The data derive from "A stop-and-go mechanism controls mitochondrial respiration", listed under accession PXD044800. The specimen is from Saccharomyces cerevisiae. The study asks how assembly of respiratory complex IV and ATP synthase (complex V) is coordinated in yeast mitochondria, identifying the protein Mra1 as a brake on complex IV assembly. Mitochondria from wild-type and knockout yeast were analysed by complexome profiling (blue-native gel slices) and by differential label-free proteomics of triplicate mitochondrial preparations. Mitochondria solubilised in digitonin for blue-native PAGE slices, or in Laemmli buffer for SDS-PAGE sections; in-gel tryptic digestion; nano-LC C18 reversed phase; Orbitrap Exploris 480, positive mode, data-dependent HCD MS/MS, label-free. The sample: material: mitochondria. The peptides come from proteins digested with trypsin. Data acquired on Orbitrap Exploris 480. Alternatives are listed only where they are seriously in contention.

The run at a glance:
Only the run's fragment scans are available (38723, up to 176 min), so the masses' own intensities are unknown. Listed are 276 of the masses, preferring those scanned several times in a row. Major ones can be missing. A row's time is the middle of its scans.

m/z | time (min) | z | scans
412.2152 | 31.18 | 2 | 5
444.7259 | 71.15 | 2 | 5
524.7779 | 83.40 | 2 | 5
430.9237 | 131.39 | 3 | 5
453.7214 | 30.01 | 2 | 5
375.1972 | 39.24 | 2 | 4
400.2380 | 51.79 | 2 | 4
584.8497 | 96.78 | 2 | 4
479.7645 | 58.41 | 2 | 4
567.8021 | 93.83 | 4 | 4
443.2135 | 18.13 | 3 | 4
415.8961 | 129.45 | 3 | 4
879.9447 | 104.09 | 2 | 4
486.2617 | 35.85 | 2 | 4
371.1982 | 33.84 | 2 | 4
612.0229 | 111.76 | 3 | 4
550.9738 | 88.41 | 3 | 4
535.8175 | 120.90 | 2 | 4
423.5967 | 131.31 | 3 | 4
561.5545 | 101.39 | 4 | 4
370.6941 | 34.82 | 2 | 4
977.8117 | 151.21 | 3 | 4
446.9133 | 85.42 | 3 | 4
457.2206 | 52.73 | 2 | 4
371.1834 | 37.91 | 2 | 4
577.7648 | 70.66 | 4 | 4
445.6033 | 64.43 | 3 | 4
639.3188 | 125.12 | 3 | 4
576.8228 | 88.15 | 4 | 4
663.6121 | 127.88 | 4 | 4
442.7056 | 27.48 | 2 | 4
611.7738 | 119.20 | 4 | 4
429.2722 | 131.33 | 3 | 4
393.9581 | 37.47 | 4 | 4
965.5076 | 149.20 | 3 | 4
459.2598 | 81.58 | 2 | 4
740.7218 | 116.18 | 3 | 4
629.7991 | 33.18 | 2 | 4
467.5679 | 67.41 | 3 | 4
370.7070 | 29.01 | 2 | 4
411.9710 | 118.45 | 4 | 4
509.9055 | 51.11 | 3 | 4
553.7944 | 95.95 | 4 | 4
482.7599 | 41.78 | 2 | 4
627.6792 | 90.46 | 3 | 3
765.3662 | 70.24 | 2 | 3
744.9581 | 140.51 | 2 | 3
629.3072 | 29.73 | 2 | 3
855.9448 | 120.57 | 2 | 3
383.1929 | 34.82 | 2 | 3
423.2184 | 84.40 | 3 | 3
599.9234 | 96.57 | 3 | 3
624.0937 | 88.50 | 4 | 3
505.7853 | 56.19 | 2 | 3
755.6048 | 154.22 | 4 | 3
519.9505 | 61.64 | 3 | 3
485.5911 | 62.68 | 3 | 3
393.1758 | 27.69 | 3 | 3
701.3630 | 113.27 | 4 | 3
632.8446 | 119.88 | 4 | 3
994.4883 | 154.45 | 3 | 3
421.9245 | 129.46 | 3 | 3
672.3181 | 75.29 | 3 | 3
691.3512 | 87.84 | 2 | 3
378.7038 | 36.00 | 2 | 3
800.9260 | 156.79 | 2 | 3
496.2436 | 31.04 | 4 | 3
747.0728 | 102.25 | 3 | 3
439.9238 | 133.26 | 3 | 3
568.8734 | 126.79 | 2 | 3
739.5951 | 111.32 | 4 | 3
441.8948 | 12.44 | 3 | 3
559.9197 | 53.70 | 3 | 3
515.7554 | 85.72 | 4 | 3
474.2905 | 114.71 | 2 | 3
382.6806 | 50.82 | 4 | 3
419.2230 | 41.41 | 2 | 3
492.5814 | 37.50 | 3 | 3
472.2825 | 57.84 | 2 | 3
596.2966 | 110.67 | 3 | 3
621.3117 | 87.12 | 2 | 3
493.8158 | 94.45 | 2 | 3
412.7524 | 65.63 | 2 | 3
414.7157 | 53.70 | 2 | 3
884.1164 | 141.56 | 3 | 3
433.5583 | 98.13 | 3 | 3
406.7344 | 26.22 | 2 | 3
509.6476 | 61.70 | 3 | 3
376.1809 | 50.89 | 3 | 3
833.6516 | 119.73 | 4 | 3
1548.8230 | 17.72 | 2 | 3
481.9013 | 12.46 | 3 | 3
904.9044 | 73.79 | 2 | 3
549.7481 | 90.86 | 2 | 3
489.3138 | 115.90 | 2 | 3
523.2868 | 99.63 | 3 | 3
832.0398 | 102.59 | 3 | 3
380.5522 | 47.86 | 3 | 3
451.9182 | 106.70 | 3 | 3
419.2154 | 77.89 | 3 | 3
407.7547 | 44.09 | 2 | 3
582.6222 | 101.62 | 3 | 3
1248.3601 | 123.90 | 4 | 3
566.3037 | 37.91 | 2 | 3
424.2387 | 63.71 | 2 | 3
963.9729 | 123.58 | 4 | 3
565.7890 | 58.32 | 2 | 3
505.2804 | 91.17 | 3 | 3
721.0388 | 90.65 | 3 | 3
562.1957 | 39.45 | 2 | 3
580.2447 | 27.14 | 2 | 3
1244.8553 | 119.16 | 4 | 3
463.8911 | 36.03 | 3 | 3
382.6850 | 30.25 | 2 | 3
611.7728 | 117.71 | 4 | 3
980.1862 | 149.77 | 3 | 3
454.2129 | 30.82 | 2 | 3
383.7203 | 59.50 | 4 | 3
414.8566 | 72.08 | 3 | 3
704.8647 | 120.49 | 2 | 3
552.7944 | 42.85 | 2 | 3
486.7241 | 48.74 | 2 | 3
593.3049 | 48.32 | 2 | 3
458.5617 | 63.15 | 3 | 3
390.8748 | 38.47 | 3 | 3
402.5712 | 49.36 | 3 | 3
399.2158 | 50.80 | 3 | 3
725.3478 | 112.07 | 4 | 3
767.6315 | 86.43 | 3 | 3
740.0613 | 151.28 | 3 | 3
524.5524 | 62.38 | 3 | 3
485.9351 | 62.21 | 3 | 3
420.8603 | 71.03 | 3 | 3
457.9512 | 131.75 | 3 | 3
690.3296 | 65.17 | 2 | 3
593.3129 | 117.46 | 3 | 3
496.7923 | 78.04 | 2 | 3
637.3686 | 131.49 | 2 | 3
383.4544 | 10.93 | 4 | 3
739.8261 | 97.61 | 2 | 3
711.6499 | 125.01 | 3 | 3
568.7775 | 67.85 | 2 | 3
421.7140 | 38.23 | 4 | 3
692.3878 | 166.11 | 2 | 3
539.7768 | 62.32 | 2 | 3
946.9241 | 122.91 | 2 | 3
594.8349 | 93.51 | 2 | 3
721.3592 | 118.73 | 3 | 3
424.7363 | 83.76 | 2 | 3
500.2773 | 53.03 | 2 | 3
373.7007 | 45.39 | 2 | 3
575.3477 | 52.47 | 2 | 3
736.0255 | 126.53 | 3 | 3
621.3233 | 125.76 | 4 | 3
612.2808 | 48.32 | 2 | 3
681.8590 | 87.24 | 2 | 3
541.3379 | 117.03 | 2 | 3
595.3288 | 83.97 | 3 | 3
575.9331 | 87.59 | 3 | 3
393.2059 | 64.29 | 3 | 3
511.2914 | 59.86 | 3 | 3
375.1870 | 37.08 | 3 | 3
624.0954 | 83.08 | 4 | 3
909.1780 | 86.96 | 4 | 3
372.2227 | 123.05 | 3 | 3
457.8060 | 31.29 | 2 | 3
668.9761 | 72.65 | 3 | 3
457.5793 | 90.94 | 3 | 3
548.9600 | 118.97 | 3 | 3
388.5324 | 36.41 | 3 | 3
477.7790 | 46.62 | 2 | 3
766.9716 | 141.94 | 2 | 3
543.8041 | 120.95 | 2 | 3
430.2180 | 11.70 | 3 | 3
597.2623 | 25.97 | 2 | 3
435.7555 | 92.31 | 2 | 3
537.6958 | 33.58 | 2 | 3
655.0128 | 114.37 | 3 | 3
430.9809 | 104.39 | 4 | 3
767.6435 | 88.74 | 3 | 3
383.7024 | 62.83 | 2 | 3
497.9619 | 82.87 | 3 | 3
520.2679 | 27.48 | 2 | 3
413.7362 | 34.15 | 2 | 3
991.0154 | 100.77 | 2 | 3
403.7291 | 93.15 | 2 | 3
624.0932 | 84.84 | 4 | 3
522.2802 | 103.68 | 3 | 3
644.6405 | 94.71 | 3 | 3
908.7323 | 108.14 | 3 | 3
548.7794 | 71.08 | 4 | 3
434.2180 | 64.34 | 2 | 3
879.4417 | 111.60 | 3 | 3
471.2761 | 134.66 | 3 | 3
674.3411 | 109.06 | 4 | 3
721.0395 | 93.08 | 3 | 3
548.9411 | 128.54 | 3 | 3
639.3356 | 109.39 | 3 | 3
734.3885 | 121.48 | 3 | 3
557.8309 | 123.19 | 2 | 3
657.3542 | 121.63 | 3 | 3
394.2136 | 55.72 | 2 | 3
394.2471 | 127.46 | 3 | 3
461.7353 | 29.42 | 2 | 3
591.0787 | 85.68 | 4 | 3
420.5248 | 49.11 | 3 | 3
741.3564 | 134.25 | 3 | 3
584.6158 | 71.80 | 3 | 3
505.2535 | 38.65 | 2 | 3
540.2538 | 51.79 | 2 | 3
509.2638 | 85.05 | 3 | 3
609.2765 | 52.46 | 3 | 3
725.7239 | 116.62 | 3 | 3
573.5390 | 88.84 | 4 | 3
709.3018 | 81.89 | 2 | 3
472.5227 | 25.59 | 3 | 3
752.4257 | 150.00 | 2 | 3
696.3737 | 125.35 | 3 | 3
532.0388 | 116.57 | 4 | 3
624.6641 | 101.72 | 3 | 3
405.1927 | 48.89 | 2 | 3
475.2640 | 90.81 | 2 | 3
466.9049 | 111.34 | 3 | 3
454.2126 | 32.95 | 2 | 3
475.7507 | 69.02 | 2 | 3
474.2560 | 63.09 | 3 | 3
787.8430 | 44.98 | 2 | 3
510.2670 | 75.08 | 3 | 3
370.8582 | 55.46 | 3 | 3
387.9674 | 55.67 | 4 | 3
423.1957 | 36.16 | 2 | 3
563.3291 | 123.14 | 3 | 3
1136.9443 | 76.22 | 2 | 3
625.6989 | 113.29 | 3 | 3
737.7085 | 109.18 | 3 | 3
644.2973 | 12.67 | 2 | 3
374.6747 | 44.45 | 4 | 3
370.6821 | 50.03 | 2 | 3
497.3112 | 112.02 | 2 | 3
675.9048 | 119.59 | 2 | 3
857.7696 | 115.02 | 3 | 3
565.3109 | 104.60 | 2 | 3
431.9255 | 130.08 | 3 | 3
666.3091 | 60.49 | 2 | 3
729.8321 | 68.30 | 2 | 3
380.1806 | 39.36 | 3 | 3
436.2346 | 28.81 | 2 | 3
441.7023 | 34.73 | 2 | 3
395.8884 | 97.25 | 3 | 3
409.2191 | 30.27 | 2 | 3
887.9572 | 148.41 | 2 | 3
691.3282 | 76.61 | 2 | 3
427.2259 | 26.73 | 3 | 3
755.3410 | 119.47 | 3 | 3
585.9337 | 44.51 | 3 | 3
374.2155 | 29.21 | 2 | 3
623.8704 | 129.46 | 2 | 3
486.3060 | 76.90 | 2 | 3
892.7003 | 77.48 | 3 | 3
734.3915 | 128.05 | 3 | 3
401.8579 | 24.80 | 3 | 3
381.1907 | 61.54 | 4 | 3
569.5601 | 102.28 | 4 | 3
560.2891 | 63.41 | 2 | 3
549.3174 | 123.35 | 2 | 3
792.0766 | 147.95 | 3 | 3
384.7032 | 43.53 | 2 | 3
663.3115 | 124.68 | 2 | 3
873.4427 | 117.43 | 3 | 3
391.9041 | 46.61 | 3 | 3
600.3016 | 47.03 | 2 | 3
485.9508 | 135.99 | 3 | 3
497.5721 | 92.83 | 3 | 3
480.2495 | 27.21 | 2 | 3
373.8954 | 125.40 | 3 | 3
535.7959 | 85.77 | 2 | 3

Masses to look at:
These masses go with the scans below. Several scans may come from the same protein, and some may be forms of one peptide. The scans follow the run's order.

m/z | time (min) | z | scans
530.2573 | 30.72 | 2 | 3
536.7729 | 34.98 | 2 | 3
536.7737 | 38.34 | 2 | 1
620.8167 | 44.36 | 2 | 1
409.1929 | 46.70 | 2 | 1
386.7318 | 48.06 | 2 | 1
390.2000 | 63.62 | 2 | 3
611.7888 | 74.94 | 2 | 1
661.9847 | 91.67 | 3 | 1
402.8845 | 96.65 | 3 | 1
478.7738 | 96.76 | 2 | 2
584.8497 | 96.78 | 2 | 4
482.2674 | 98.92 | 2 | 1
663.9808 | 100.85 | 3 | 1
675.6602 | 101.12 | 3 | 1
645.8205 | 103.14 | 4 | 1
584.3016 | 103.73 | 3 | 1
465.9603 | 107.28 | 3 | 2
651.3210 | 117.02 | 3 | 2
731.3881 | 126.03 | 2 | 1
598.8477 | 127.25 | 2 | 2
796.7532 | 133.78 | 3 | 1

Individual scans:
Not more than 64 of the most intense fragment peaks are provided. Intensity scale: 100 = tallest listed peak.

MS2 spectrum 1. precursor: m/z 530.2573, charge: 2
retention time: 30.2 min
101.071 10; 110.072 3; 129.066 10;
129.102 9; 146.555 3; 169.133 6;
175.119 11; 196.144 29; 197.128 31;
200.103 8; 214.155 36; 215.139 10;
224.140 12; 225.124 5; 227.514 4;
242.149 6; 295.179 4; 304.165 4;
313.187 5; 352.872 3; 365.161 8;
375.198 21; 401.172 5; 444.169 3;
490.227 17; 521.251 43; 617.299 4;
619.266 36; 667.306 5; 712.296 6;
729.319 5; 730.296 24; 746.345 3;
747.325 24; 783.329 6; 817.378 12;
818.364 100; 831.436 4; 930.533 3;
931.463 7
What each peak is:
  175.119 y1 +R
  304.165 y2 +E
  375.198 y3 +A
  490.227 y4 +D
  619.266 y5 +Q[+0.9840]
  747.325 y6 +Q
  818.364 y7 +A
  242.149 b2 +QI
  313.187 b3 +A
  729.319 y6-H2O
  730.296 y6-NH3
  365.161 y6-H2O++
  401.172 y7-NH3++
  224.140 b2-H2O
  225.124 b2-NH3
  295.179 b3-H2O
  667.306 b6-H2O
  101.071 a1
  214.155 a2
  521.251 p-H2O++
  200.103 int(AQ)
  444.169 int(AQQ[+0.9840]D)
Assignment: QIAQQ[+0.9840]DAER - 0.99
Source protein: Prohibitin-1 (PHB1, P40961)

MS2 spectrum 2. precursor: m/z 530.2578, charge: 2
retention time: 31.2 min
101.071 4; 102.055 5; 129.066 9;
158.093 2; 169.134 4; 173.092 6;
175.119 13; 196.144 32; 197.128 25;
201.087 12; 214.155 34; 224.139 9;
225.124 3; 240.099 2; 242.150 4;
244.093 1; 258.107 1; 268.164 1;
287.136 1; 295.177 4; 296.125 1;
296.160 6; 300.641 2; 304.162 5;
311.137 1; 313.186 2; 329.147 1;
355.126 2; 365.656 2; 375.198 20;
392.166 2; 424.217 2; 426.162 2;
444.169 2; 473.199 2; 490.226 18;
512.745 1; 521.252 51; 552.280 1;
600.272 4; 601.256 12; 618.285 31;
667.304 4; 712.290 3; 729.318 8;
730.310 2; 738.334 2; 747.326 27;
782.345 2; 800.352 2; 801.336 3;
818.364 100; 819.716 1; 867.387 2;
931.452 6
The same precursor as scan 1. A modification may sit on another residue here, which would move the fragments between the two sites. Shared peaks include scan 1's b2, b3, y1, y2, y3, y4, y6 and y7.
What each peak is:
  175.119 y1 +R
  304.162 y2 +E
  375.198 y3 +A
  490.226 y4 +D
  618.285 y5 +Q
  747.326 y6 +Q[+0.9840]
  818.364 y7 +A
  931.452 y8 +I
  242.150 b2 +QI
  313.186 b3 +A
  158.093 y1-NH3
  287.136 y2-NH3
  473.199 y4-NH3
  600.272 y5-H2O
  601.256 y5-NH3
  300.641 y5-H2O++
  729.318 y6-H2O
  365.656 y6-NH3++
  800.352 y7-H2O
  801.336 y7-NH3
  224.139 b2-H2O
  225.124 b2-NH3
  295.177 b3-H2O
  296.160 b3-NH3
  424.217 b4-H2O
  552.280 b5-H2O
  667.304 b6-H2O
  867.387 b8-H2O
  101.071 a1
  214.155 a2
  521.252 p-H2O++
  173.092 int(AQ[+0.9840]-CO)
  201.087 int(AQ[+0.9840])
  244.093 int(QD)
  258.107 int(Q[+0.9840]Q)
  329.147 int(AQ[+0.9840]Q)
  444.169 int(AQ[+0.9840]QD)
  102.055 imm E
Assignment: QIAQ[+0.9840]QDAER - 0.99
Source protein: Prohibitin-1 (PHB1, P40961)

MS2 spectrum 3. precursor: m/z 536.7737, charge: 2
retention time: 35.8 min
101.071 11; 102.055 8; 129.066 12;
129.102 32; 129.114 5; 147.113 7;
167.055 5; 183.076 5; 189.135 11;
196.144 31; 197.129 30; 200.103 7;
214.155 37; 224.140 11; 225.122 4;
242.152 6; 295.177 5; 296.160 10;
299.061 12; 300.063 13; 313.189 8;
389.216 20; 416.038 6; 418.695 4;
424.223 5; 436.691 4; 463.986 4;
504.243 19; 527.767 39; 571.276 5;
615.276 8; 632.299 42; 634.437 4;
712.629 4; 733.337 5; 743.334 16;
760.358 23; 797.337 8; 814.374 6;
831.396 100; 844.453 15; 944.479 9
Relative to scan 2, the neutral mass is about 13.03 Da heavier. Shared peaks include that scan's b2 and b3. Shifted by that mass: that scan's y6 to 760.358, y7 to 831.396, y8 to 944.479.
What each peak is:
  189.135 y1 +R[+14.0157]
  389.216 y3 +AE
  504.243 y4 +D
  632.299 y5 +Q
  760.358 y6 +Q
  831.396 y7 +A
  944.479 y8 +I
  242.152 b2 +QI
  313.189 b3 +A
  615.276 y5-NH3
  743.334 y6-NH3
  814.374 y7-NH3
  224.140 b2-H2O
  225.122 b2-NH3
  295.177 b3-H2O
  296.160 b3-NH3
  424.223 b4-NH3
  101.071 a1
  214.155 a2
  527.767 p-H2O++
  200.103 int(AQ)
  102.055 imm E
Assignment: QIAQQDAER[+14.0157] - 0.55; QIAQQDAE[+14.0157]R - 0.35
Source protein: Prohibitin-1 (PHB1, P40961)

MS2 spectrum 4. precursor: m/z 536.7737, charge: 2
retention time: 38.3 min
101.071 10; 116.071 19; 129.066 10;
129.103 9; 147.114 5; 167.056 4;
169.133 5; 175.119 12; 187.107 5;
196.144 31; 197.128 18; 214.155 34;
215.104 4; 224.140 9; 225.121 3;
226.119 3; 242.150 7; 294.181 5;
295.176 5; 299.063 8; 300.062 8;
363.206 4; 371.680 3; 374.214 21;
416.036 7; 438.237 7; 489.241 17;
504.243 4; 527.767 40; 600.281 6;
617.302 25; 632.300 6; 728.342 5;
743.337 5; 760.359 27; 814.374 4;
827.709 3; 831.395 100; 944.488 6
What each peak is: nothing assigned
Assignment: unassigned

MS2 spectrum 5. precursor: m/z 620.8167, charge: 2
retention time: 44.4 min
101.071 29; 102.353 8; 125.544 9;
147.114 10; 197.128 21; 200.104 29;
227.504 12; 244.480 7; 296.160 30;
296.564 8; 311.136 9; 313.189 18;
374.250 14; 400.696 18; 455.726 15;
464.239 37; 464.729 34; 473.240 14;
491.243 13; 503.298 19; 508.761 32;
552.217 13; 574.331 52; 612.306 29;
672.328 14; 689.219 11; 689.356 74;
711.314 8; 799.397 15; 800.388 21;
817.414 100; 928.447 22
What each peak is:
  147.114 y1 +K
  374.250 y3 +RA
  503.298 y4 +E
  574.331 y5 +A
  689.356 y6 +D
  817.414 y7 +Q
  473.240 y8++ +Q
  508.761 y9++ +A
  296.160 b3 +[-17.0265]-QIA
  672.328 y6-NH3
  799.397 y7-H2O
  800.388 y7-NH3
  400.696 y7-NH3++
  928.447 y8-NH3
  464.239 y8-H2O++
  464.729 y8-NH3++
  197.128 a2
  612.306 p-NH3++
  200.104 int(AQ)
  313.189 int(IAQ)
  101.071 imm Q
Assignment: [-17.0265]-QIAQQDAERAK - 0.99
Source protein: Prohibitin-1 (PHB1, P40961)

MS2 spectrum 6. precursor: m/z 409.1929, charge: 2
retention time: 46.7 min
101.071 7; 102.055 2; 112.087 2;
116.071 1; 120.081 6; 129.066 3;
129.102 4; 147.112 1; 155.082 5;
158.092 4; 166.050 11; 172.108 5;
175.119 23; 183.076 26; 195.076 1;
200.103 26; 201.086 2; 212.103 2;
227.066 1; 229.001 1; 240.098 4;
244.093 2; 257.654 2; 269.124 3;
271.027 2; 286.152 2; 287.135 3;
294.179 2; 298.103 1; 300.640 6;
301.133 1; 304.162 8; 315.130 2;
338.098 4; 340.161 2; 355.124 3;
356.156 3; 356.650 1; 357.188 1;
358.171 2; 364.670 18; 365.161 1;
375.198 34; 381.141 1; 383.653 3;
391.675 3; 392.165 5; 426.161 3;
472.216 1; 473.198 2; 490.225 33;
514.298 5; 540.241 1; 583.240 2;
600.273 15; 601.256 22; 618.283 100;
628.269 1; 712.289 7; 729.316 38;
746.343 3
Compared with scan 1, the neutral mass is about 242.13 Da lighter. Shared peaks include that scan's y1, y2, y3 and y4.
What each peak is:
  175.119 y1 +R
  304.162 y2 +E
  375.198 y3 +A
  490.225 y4 +D
  618.283 y5 +Q
  746.343 y6 +Q
  200.103 b2 +AQ
  158.092 y1-NH3
  286.152 y2-H2O
  287.135 y2-NH3
  357.188 y3-H2O
  358.171 y3-NH3
  472.216 y4-H2O
  473.198 y4-NH3
  600.273 y5-H2O
  601.256 y5-NH3
  300.640 y5-H2O++
  301.133 y5-NH3++
  729.316 y6-NH3
  364.670 y6-H2O++
  365.161 y6-NH3++
  183.076 b2-NH3
  426.161 b4-NH3
  172.108 a2
  201.086 int(AE)
  244.093 int(QD)
  315.130 int(QDA)
  101.071 imm Q
  102.055 imm E
  112.087 imm R-NH3
Assignment: AQQDAER - 0.99
Source protein: Prohibitin-1 (PHB1, P40961)

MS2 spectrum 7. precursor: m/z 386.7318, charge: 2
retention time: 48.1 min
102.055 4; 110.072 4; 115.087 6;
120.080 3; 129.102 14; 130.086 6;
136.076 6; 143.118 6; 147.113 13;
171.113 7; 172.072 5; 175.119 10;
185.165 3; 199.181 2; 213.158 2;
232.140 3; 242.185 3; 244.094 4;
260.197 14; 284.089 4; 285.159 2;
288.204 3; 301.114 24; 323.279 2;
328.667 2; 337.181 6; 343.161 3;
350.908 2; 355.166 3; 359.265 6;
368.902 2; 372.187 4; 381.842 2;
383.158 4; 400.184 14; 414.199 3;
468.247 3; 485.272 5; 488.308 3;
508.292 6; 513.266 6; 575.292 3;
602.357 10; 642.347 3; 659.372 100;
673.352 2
What each peak is:
  147.113 y1 +K
  260.197 y2 +L
  359.265 y3 +V
  488.308 y4 +E
  602.357 y5 +N
  659.372 y6 +G
  171.113 b2 +IG
  285.159 b3 +N
  414.199 b4 +E
  513.266 b5 +V
  129.102 y1-H2O
  130.086 y1-NH3
  242.185 y2-H2O
  642.347 y6-NH3
  143.118 a2
  485.272 a5
  172.072 int(GN)
  185.165 int(VL-CO)
  213.158 int(VL)
  244.094 int(NE)
  301.114 int(GNE)
  343.161 int(NEV)
  400.184 int(GNEV)
  102.055 imm E
Assignment: IGNEVLK - 0.99
Source protein: Prohibitin-1 (PHB1, P40961) (or a close relative)

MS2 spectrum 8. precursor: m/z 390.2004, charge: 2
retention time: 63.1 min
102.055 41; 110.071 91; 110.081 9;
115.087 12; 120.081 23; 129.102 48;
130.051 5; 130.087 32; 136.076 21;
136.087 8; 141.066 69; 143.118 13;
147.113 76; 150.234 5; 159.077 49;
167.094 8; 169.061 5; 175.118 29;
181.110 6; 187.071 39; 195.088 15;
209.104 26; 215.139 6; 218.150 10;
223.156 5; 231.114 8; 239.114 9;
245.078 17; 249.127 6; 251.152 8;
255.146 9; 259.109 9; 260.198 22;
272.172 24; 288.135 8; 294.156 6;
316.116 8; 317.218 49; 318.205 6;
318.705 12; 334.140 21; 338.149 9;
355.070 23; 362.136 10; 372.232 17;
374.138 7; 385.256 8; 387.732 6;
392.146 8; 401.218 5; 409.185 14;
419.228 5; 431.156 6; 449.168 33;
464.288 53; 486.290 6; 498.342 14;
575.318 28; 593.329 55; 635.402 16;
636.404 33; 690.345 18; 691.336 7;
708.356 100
What each peak is:
  147.113 y1 +K
  260.198 y2 +I
  317.218 y3 +G
  464.288 y4 +F
  593.329 y5 +E
  708.356 y6 +N[+0.9840]
  187.071 b2 +AN[+0.9840]
  316.116 b3 +E
  129.102 y1-H2O
  130.087 y1-NH3
  575.318 y5-H2O
  690.345 y6-H2O
  691.336 y6-NH3
  169.061 b2-H2O
  159.077 a2
  245.078 int(N[+0.9840]E)
  334.140 int(EFG)
  374.138 int(N[+0.9840]EF-H2O)
  392.146 int(N[+0.9840]EF)
  449.168 int(N[+0.9840]EFG)
  102.055 imm E
  120.081 imm F
Assignment: AN[+0.9840]EFGIK - 0.99
Source protein: Prohibitin-1 (PHB1, P40961)

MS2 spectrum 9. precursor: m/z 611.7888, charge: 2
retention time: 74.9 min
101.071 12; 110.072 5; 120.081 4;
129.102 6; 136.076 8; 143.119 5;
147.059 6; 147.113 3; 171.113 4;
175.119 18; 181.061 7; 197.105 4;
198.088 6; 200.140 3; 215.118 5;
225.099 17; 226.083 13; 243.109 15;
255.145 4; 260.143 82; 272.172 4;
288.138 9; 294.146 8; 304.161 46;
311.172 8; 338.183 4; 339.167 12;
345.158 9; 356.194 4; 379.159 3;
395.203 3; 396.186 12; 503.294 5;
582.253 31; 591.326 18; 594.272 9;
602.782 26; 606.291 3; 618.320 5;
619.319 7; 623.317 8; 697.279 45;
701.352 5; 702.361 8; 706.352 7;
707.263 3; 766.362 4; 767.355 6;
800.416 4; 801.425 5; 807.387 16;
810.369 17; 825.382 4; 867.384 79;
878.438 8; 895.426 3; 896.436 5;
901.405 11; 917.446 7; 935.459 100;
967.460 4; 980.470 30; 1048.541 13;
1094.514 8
What each peak is:
  175.119 y1 +R
  304.161 y2 +E
  582.253 y4 +YD
  697.279 y5 +D
  810.369 y6 +L
  867.384 y7 +G
  980.470 y8 +L
  1094.514 y9 +N
  243.109 b2 +QN
  356.194 b3 +L
  225.099 b2-H2O
  226.083 b2-NH3
  338.183 b3-H2O
  339.167 b3-NH3
  395.203 b4-H2O
  396.186 b4-NH3
  623.317 b6-H2O
  901.405 b8-H2O
  101.071 a1
  602.782 p-H2O++
  143.119 int(LG-CO)
  171.113 int(LG)
  136.076 imm Y
Assignment: QNLGLDYDER - 0.99
Source protein: Prohibitin-1 (PHB1, P40961)

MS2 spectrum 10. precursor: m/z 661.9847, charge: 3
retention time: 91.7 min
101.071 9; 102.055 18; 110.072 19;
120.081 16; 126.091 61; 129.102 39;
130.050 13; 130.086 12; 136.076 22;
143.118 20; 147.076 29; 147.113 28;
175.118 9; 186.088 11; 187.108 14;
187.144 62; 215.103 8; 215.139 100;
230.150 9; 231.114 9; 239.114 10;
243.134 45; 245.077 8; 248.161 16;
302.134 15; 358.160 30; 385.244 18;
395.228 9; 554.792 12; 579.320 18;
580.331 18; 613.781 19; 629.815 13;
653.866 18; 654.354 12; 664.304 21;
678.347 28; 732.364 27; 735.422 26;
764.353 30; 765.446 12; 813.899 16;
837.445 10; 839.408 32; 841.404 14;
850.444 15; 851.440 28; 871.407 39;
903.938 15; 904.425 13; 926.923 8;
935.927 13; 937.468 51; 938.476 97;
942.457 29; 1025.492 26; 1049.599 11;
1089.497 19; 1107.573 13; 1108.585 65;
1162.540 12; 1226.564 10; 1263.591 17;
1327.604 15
What each peak is:
  147.113 y1 +K
  248.161 y2 +T
  395.228 y3 +F
  841.404 y7
  942.457 y8 +T
  1089.497 y9 +M[+15.9949]
  1226.564 y10 +H
  613.781 y10++
  1327.604 y11 +T
  664.304 y11++
  764.353 y13++ +SI
  813.899 y14++ +V
  871.407 y15++ +D
  935.927 y16++ +E
  243.134 b2 +LE
  358.160 b3 +D
  129.102 y1-H2O
  130.086 y1-NH3
  230.150 y2-H2O
  1025.492 y9-CH4SO
  732.364 y13-CH4SO++
  839.408 y15-CH4SO++
  903.938 y16-CH4SO++
  926.923 y16-H2O++
  215.139 a2
  302.134 int(DVS)
  102.055 imm E
  110.072 imm H
  120.081 imm F
Assignment: LEDVSITHM[+15.9949]TFGP[+15.9949]EFTK - 0.30
Source protein: Prohibitin-1 (PHB1, P40961), if the peptide is right

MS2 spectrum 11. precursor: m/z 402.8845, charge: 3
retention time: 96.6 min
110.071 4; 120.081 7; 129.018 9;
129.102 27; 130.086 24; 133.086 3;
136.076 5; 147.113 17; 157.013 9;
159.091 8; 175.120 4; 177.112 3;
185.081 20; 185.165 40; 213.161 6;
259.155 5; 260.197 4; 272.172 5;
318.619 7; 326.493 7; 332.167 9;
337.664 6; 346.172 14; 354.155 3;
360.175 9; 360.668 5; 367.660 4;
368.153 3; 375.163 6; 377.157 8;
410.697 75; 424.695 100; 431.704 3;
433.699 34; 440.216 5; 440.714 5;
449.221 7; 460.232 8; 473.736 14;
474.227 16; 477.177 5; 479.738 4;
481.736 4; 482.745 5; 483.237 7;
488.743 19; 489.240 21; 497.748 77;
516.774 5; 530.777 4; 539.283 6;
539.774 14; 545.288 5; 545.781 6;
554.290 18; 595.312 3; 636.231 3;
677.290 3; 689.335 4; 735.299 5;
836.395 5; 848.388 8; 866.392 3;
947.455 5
Against scan 7, the neutral mass is about 434.18 Da heavier. The peaks in common include that scan's y1 and y2. Shifted by that mass: scan 7's b4 to 848.388 (b8 here), b5 to 947.455 (b9 here).
What each peak is:
  147.113 y1 +K
  260.197 y2 +L
  449.221 y8++
  497.748 y9++ +P
  332.167 y9+++
  554.290 y10++ +L
  213.161 b2 +VL
  848.388 b8
  947.455 b9 +V
  129.102 y1-H2O
  130.086 y1-NH3
  440.216 y8-H2O++
  488.743 y9-H2O++
  489.240 y9-NH3++
  545.288 y10-H2O++
  545.781 y10-NH3++
  185.165 a2
  636.231 int(PSIGNE[+37.9469])
  440.714 y8-H2O++ M+1
Assignment: VLPSIGNEVLK with a calcium ion in place of two protons (+37.947 Da); the site is not settled - 0.90
Source protein: Prohibitin-1 (PHB1, P40961)

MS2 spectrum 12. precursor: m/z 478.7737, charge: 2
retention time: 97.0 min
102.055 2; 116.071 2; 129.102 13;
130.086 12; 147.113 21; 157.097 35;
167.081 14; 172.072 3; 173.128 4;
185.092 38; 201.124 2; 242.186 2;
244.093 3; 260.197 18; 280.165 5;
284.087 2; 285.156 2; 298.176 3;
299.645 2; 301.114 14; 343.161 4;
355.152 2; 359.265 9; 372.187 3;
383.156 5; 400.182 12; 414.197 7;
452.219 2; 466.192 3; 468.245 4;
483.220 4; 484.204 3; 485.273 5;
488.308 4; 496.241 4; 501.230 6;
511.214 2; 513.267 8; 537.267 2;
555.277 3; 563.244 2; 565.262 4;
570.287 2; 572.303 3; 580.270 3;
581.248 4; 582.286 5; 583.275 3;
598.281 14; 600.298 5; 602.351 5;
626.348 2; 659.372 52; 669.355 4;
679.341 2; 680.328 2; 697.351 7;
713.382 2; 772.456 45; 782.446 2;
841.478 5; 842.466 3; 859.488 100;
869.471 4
Relative to scan 7, the neutral mass is about 184.08 Da heavier. Shared peaks include scan 7's y1, y2, y3, y4, y5 and y6. Shifted by that mass: that scan's b4 to 598.281 (b6 here), b5 to 697.351 (b7 here).
What each peak is:
  147.113 y1 +K
  260.197 y2 +L
  359.265 y3 +V
  488.308 y4 +E
  602.351 y5 +N
  659.372 y6 +G
  772.456 y7 +I
  859.488 y8 +S
  185.092 b2 +PS
  298.176 b3 +I
  598.281 b6 +GNE
  697.351 b7 +V
  129.102 y1-H2O
  130.086 y1-NH3
  242.186 y2-H2O
  841.478 y8-H2O
  842.466 y8-NH3
  167.081 b2-H2O
  280.165 b3-H2O
  452.219 b5-NH3
  580.270 b6-H2O
  679.341 b7-H2O
  680.328 b7-NH3
  157.097 a2
  570.287 a6
  669.355 a7
  172.072 int(GN)
  173.128 int(SI-CO)
  201.124 int(SI)
  244.093 int(NE)
  285.156 int(IGN)
  301.114 int(GNE)
  343.161 int(NEV)
  372.187 int(SIGN)
  400.182 int(GNEV)
  414.197 int(IGNE)
  102.055 imm E
Assignment: PSIGNEVLK - 0.99
Source protein: Prohibitin-1 (PHB1, P40961)

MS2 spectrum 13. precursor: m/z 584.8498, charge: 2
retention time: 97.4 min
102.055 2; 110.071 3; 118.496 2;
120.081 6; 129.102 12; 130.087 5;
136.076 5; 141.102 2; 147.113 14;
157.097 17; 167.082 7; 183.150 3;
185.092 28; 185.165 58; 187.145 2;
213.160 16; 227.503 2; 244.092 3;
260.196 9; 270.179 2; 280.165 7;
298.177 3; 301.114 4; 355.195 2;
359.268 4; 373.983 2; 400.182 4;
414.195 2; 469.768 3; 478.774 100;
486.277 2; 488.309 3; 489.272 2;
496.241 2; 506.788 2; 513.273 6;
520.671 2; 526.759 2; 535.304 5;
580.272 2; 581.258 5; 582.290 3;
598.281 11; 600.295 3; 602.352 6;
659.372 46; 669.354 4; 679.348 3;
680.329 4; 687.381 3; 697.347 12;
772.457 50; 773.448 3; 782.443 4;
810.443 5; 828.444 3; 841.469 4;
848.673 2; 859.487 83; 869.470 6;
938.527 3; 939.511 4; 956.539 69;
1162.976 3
Against scan 11, the neutral mass is about 37.95 Da lighter. The peaks in common include scan 11's b2, y1 and y2. Shifted by that mass, divided by the ion's charge: that scan's b8 to 810.443, y9++ to 478.774.
What each peak is:
  147.113 y1 +K
  260.196 y2 +L
  359.268 y3 +V
  488.309 y4 +E
  602.352 y5 +N
  659.372 y6 +G
  772.457 y7 +I
  859.487 y8 +S
  956.539 y9 +P
  478.774 y9++
  213.160 b2 +VL
  810.443 b8
  129.102 y1-H2O
  130.087 y1-NH3
  938.527 y9-H2O
  939.511 y9-NH3
  469.768 y9-H2O++
  185.165 a2
  782.443 a8
  157.097 int(PS-CO)
  167.082 int(PS-H2O)
  185.092 int(PS)
  244.092 int(NE)
  280.165 int(LPS-H2O)
  298.177 int(LPS)
  301.114 int(GNE)
  355.195 int(PSIG)
  400.182 int(GNEV)
  598.281 int(PSIGNE)
  102.055 imm E
Assignment: VLPSIGNEVLK - 0.99
Source protein: Prohibitin-1 (PHB1, P40961)

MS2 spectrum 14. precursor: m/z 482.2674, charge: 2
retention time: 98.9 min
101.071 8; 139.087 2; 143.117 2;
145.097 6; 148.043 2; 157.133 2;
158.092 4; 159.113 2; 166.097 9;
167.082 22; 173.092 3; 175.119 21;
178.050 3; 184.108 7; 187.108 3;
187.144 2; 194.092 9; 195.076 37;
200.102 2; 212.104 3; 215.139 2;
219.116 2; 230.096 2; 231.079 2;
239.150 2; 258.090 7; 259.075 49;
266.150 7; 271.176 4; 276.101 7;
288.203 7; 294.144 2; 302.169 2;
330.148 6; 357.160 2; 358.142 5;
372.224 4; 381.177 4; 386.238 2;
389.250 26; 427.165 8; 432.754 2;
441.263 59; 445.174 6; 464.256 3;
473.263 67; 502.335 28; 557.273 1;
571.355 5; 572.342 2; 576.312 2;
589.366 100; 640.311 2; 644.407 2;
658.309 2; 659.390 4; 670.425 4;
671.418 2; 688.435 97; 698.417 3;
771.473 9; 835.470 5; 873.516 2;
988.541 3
What each peak is:
  175.119 y1 +R
  288.203 y2 +L
  389.250 y3 +T
  502.335 y4 +L
  589.366 y5 +S
  688.435 y6 +V
  835.470 y7 +M[+15.9949]
  276.101 b2 +QM[+15.9949]
  158.092 y1-NH3
  271.176 y2-NH3
  372.224 y3-NH3
  571.355 y5-H2O
  572.342 y5-NH3
  670.425 y6-H2O
  771.473 y7-CH4SO
  212.104 b2-CH4SO
  258.090 b2-H2O
  259.075 b2-NH3
  357.160 b3-H2O
  358.142 b3-NH3
  445.174 b4-NH3
  557.273 b5-H2O
  101.071 a1
  473.263 p-H2O++
  159.113 int(VS-CO)
  187.108 int(VS)
  187.144 int(LT-CO)
  215.139 int(LT)
  302.169 int(SLT)
Assignment: QM[+15.9949]VSLTLR - 0.99
Source protein: Prohibitin-1 (PHB1, P40961)

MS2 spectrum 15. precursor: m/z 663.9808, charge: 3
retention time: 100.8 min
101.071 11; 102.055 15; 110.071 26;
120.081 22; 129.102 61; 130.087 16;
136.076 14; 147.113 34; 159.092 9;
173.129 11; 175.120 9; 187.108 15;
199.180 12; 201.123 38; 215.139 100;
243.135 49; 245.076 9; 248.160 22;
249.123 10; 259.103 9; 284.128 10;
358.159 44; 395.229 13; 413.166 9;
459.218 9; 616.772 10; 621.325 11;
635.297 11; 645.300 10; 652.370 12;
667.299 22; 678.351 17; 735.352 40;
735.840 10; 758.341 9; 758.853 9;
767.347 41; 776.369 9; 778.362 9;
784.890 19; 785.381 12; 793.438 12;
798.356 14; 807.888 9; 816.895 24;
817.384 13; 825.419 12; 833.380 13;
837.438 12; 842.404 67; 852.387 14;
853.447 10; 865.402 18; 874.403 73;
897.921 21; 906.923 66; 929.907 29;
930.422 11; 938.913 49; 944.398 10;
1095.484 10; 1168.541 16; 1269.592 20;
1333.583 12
What each peak is: nothing assigned
Assignment: no confident match

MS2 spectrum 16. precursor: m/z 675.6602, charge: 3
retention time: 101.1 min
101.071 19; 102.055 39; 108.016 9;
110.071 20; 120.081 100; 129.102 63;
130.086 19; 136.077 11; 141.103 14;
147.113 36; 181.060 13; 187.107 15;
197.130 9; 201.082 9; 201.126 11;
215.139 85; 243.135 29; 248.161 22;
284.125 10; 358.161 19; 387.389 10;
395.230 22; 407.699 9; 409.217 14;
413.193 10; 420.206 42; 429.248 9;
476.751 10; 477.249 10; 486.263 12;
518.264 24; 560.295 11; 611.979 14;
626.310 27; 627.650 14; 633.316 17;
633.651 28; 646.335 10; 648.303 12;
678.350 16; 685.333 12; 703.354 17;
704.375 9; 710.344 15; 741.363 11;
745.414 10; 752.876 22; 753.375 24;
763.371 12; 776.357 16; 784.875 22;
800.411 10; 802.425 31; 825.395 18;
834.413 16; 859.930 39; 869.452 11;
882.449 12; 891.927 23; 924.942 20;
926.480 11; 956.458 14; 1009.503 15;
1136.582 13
What each peak is:
  147.113 y1 +K
  248.161 y2 +T
  395.230 y3 +F
  678.350 y6 +GPE
  926.480 y8 +TF
  741.363 y12++
  784.875 y13++ +S
  834.413 y14++ +V
  891.927 y15++ +D
  956.458 y16++ +E
  243.135 b2 +LE
  358.161 b3 +D
  476.751 b8++
  129.102 y1-H2O
  130.086 y1-NH3
  1009.503 y9-CH4SO
  752.876 y13-CH4SO++
  776.357 y13-NH3++
  825.395 y14-H2O++
  859.930 y15-CH4SO++
  215.139 a2
  284.125 int(GPE)
  102.055 imm E
  110.071 imm H
  120.081 imm F
  477.249 b8++ M+1
  753.375 y13-CH4SO++ M+1
Assignment: LEDVSITH[+57.0215]M[+15.9949]TFGPEFTK - 0.55; LEDVSITHM[+15.9949]TFGPE[+57.0215]FTK - 0.15
Source protein: Prohibitin-1 (PHB1, P40961), if the peptide is right

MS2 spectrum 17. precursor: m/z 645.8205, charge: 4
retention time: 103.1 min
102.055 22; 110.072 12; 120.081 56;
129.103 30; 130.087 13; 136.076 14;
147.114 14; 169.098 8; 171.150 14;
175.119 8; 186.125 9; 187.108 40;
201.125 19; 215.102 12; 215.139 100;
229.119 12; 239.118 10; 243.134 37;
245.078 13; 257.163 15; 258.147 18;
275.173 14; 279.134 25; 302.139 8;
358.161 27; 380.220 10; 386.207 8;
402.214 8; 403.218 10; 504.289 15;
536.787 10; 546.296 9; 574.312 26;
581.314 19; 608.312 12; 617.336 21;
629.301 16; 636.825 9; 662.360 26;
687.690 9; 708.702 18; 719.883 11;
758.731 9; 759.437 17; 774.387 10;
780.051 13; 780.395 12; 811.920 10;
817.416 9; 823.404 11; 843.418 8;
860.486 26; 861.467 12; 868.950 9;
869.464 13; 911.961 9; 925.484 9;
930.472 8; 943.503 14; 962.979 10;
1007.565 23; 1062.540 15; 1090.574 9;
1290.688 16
What each peak is:
  147.114 y1 +K
  275.173 y2 +Q
  574.312 y5 +AVE
  759.437 y6 +K[+57.0215]
  380.220 y6++
  860.486 y7 +T
  1007.565 y8 +F
  504.289 y8++
  617.336 y10++ +PE
  1290.688 y11 +G
  843.418 y14++ +M[+15.9949]TF
  911.961 y15++ +H
  1062.540 y18++ +SIT
  708.702 y18+++
  780.051 y20+++ +DV
  243.134 b2 +LE
  358.161 b3 +D
  129.103 y1-H2O
  130.087 y1-NH3
  257.163 y2-H2O
  258.147 y2-NH3
  386.207 y3-H2O
  608.312 y10-H2O++
  636.825 y11-H2O++
  215.139 a2
  169.098 int(VS-H2O)
  187.108 int(VS)
  201.125 int(SI)
  215.102 int(DV)
  229.119 int(VE)
  245.078 int(ED)
  302.139 int(DVS)
  102.055 imm E
  110.072 imm H
  120.081 imm F
Assignment: LEDVSITHM[+15.9949]TFGPEFTK[+57.0215]AVEQK - 0.90
Source protein: Prohibitin-1 (PHB1, P40961)

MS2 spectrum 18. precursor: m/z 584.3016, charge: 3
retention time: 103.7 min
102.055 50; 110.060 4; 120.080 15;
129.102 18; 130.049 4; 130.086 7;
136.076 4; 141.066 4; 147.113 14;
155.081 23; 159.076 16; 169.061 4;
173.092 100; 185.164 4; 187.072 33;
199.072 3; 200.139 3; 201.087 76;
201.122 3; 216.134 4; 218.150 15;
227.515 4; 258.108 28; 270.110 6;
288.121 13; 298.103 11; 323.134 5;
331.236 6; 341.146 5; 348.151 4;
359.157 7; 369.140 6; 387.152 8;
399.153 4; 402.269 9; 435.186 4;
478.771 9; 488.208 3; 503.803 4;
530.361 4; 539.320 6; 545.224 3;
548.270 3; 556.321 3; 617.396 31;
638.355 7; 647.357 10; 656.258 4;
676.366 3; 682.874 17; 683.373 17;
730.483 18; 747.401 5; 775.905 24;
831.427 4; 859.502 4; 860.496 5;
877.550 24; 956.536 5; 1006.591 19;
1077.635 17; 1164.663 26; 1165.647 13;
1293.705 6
What each peak is:
  147.113 y1 +K
  218.150 y2 +A
  331.236 y3 +L
  402.269 y4 +A
  530.361 y5 +K
  617.396 y6 +S
  730.483 y7 +I
  877.550 y8 +F
  1006.591 y9 +E
  503.803 y9++
  1077.635 y10 +A
  539.320 y10++
  1164.663 y11 +S
  1293.705 y12 +E
  647.357 y12++
  682.874 y13++ +A
  747.401 y14++ +E
  775.905 y15++ +G
  201.087 b2 +AE
  258.108 b3 +G
  387.152 b4 +E
  129.102 y1-H2O
  130.086 y1-NH3
  200.139 y2-H2O
  201.122 y2-NH3
  638.355 y12-H2O++
  831.427 y16-H2O++
  369.140 b4-H2O
  656.258 b7-H2O
  173.092 a2
  359.157 a4
  141.066 int(SA-H2O)
  159.076 int(SA)
  169.061 int(EG-H2O)
  187.072 int(EG)
  216.134 int(SK)
  270.110 int(AES-H2O)
  288.121 int(AES)
  435.186 int(SAEF)
  102.055 imm E
  120.080 imm F
  683.373 y13++ M+1
Assignment: AEGEAESAEFISKALAK - 0.99
Source protein: Prohibitin-1 (PHB1, P40961)

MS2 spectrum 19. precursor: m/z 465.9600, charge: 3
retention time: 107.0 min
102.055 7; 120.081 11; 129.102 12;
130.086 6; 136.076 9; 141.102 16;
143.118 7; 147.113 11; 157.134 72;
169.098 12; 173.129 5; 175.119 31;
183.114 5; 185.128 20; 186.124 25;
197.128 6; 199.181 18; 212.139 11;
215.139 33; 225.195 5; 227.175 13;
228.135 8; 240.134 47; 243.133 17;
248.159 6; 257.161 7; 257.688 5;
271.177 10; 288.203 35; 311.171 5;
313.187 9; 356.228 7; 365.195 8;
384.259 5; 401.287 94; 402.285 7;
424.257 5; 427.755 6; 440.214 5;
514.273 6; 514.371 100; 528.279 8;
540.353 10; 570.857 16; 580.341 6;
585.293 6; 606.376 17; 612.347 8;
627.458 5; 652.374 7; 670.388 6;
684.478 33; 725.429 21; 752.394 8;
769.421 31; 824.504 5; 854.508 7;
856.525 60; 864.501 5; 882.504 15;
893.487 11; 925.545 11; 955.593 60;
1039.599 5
What each peak is:
  175.119 y1 +R
  288.203 y2 +I
  401.287 y3 +L
  514.371 y4 +L
  257.688 y4++
  627.458 y5 +L
  684.478 y6 +G
  856.525 y8 +GD
  955.593 y9 +V
  570.857 y10++ +K[+57.0215]
  606.376 y11++ +A
  185.128 b2 +AL
  540.353 b5 +AK[+57.0215]V
  769.421 b8 +GDG
  882.504 b9 +L
  271.177 y2-NH3
  384.259 y3-NH3
  424.257 b4-NH3
  212.139 b4-H2O++
  580.341 b6-NH3
  752.394 b8-NH3
  864.501 b9-H2O
  157.134 a2
  854.508 a9
  199.181 int(LL-CO)
  227.175 int(LL)
  257.161 int(AK[+57.0215])
  356.228 int(AK[+57.0215]V)
Assignment: ALAK[+57.0215]VGDGLLLIR - 0.75
Source protein: Prohibitin-1 (PHB1, P40961), if the peptide is right

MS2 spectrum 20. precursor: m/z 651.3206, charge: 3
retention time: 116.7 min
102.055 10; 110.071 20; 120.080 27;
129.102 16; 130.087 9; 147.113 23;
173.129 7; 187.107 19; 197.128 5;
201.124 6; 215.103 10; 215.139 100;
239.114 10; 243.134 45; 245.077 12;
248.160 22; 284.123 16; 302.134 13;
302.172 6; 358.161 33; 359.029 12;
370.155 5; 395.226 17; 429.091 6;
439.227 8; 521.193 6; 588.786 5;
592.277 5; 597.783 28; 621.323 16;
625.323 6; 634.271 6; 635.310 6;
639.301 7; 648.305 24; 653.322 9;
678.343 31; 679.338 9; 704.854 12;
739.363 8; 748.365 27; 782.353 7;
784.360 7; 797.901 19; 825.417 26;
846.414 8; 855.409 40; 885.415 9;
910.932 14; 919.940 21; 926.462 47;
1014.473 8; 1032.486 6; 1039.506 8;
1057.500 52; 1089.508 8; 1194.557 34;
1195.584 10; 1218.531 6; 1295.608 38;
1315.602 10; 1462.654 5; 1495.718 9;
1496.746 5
Against scan 17, the neutral mass is about 628.31 Da lighter. Recurring here: scan 17's b2, b3 and y1. Shifted by that mass, divided by the ion's charge: that scan's y18++ to 748.365 (y13++ here).
What each peak is:
  147.113 y1 +K
  248.160 y2 +T
  395.226 y3 +F
  621.323 y5 +PE
  678.343 y6 +G
  825.417 y7 +F
  926.462 y8 +T
  1057.500 y9 +M
  1194.557 y10 +H
  597.783 y10++
  1295.608 y11 +T
  648.305 y11++
  704.854 y12++ +I
  1495.718 y13 +S
  748.365 y13++
  797.901 y14++ +V
  855.409 y15++ +D
  919.940 y16++ +E
  243.134 b2 +LE
  358.161 b3 +D
  129.102 y1-H2O
  130.087 y1-NH3
  639.301 y11-H2O++
  739.363 y13-H2O++
  846.414 y15-H2O++
  910.932 y16-H2O++
  215.139 a2
  173.129 int(SI-CO)
  187.107 int(VS)
  201.124 int(SI)
  215.103 int(DV)
  239.114 int(TH)
  245.077 int(ED)
  284.123 int(GPE)
  302.134 int(DVS)
  302.172 int(SIT)
  370.155 int(THM)
  439.227 int(SITH)
  102.055 imm E
  110.071 imm H
  120.080 imm F
Assignment: LEDVSITHMTFGPEFTK - 0.99
Source protein: Prohibitin-1 (PHB1, P40961)

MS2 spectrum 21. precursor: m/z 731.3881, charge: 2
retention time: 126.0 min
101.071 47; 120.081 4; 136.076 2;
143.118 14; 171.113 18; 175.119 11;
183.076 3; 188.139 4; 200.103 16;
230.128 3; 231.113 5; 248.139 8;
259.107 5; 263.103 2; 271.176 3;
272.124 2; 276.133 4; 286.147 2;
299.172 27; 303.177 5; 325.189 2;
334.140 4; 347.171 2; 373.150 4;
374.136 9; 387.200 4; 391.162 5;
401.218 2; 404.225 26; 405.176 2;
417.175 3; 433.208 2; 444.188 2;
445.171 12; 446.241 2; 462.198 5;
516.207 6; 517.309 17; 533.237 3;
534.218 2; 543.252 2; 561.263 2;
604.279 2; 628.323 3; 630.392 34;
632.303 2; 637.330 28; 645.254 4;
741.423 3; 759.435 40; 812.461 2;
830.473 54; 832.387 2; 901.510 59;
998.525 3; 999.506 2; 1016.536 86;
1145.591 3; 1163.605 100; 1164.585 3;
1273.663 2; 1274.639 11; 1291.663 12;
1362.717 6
What each peak is:
  175.119 y1 +R
  303.177 y2 +Q
  404.225 y3 +T
  517.309 y4 +I
  630.392 y5 +L
  759.435 y6 +E
  830.473 y7 +A
  901.510 y8 +A
  1016.536 y9 +D
  1163.605 y10 +F
  1291.663 y11 +Q
  171.113 b2 +VA
  299.172 b3 +Q
  446.241 b4 +F
  561.263 b5 +D
  632.303 b6 +A
  832.387 b8 +AE
  286.147 y2-NH3
  387.200 y3-NH3
  741.423 y6-H2O
  812.461 y7-H2O
  998.525 y9-H2O
  999.506 y9-NH3
  1145.591 y10-H2O
  1273.663 y11-H2O
  1274.639 y11-NH3
  637.330 y11-H2O++
  543.252 b5-H2O
  143.118 a2
  271.176 a3
  200.103 int(AQ)
  248.139 int(QF-CO)
  263.103 int(FD)
  272.124 int(AAE)
  276.133 int(QF)
  334.140 int(FDA)
  347.171 int(AQF)
  391.162 int(QFD)
  405.176 int(FDAA)
  462.198 int(AQFD)
  101.071 imm Q
  120.081 imm F
Assignment: VAQFDAAELITQR - 0.99
Source protein: Prohibitin-1 (PHB1, P40961)

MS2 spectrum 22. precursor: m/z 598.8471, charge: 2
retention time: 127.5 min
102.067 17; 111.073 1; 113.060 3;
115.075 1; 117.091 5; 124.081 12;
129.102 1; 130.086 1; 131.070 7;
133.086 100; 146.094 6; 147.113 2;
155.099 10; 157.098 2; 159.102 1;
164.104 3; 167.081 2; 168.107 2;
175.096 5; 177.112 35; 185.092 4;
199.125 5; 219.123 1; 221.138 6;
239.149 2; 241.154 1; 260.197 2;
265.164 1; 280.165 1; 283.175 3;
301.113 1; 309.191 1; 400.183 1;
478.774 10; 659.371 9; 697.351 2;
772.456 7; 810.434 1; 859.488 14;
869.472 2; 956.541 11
Against scan 13, this peptide measures about 27.99 Da heavier. Shared peaks include scan 13's y1, y2, y6, y7, y8, y9 and y9++. Shifted by that mass: scan 13's b2 to 241.154.
What each peak is:
  147.113 y1 +K
  260.197 y2 +L
  659.371 y6
  772.456 y7 +I
  859.488 y8 +S
  956.541 y9 +P
  478.774 y9++
  241.154 b2 +[+27.9949]-VL
  129.102 y1-H2O
  130.086 y1-NH3
Assignment: [+27.9949]-VLPSIGNEVLK - 0.90
Source protein: Prohibitin-1 (PHB1, P40961)

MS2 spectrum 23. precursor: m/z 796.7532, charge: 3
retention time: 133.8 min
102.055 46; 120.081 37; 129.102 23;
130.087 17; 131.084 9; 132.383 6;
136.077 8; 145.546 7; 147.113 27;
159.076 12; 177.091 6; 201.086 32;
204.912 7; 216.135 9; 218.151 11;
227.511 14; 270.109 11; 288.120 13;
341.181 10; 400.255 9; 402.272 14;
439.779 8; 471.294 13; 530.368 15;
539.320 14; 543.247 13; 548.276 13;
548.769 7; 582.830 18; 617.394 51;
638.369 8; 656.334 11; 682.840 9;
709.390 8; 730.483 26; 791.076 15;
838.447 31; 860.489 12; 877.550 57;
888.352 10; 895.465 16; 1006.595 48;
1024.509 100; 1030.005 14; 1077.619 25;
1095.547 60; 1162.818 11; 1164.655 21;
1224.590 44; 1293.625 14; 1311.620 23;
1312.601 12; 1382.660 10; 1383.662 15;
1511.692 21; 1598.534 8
Against scan 18, this peptide measures about 637.35 Da heavier. The peaks in common include that scan's y4, y5, y6, y7, y8, y9, y10++ and y11. Shifted by that mass: that scan's b2 to 838.447 (b8 here), b3 to 895.465 (b9 here), b4 to 1024.509 (b10 here).
What each peak is:
  147.113 y1 +K
  218.151 y2 +A
  402.272 y4 +AL
  530.368 y5 +K
  617.394 y6 +S
  730.483 y7 +I
  877.550 y8 +F
  1006.595 y9 +E
  539.320 y10++ +A
  1164.655 y11 +S
  582.830 y11++
  270.109 b3 +[-17.0265]-QAS
  638.369 b6 +VIR
  838.447 b8 +AE
  895.465 b9 +G
  1024.509 b10 +E
  1095.547 b11 +A
  548.276 b11++
  1224.590 b12 +E
  1311.620 b13 +S
  1382.660 b14 +A
  1511.692 b15 +E
  129.102 y1-H2O
  130.087 y1-NH3
  791.076 p-NH3+++
  159.076 int(AS)
  201.086 int(AE)
  216.135 int(SK)
  288.120 int(AES)
  400.255 int(ISKA)
  102.055 imm E
  120.081 imm F
  1383.662 b14 M+1
Assignment: [-17.0265]-QASVIRAEGEAESAEFISKALAK - 0.99
Source protein: Prohibitin-1 (PHB1, P40961)

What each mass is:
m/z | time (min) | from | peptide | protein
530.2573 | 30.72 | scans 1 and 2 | QIAQ[+0.9840]QDAER | PHB1
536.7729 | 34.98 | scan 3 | QIAQQDAER[+14.0157] (site uncertain) | PHB1
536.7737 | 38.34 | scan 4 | not assigned | -
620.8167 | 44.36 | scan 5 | [-17.0265]-QIAQQDAERAK | PHB1
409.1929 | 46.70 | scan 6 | AQQDAER | PHB1
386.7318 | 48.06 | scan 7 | IGNEVLK | PHB1 (or a close relative)
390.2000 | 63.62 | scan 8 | AN[+0.9840]EFGIK | PHB1
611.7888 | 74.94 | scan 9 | QNLGLDYDER | PHB1
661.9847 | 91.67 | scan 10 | LEDVSITHM[+15.9949]TFGP[+15.9949]EFTK (only a guess) | PHB1, if the peptide is right
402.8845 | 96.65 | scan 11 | VLPSIGNEVLK with a calcium ion in place of two protons (+37.947 Da); the site is not settled | PHB1
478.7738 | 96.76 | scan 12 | PSIGNEVLK | PHB1
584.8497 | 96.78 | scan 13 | VLPSIGNEVLK | PHB1
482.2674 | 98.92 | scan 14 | QM[+15.9949]VSLTLR | PHB1
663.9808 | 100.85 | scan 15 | not assigned | -
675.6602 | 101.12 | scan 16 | LEDVSITH[+57.0215]M[+15.9949]TFGPEFTK (uncertain) | PHB1, if the peptide is right
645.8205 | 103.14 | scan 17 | LEDVSITHM[+15.9949]TFGPEFTK[+57.0215]AVEQK | PHB1
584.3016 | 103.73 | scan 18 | AEGEAESAEFISKALAK | PHB1
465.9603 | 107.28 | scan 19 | ALAK[+57.0215]VGDGLLLIR (uncertain) | PHB1, if the peptide is right
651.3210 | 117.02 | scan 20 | LEDVSITHMTFGPEFTK | PHB1
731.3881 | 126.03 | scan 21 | VAQFDAAELITQR | PHB1
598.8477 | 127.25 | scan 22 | [+27.9949]-VLPSIGNEVLK | PHB1
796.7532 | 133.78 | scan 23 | [-17.0265]-QASVIRAEGEAESAEFISKALAK | PHB1

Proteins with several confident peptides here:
- Scans 1, 2, 3, 5, 6, 7, 8, 9, 11, 12, 13, 14, 17, 18, 20, 21, 22 and 23: 14 peptides of Prohibitin-1 (PHB1, P40961). These scans cover residues 88-95, 110-130, 133-145, 160-199 and 210-232 of its 287 residues. 1 of the peptides could also come from a close relative. Scans 10, 16 and 19 may belong here too.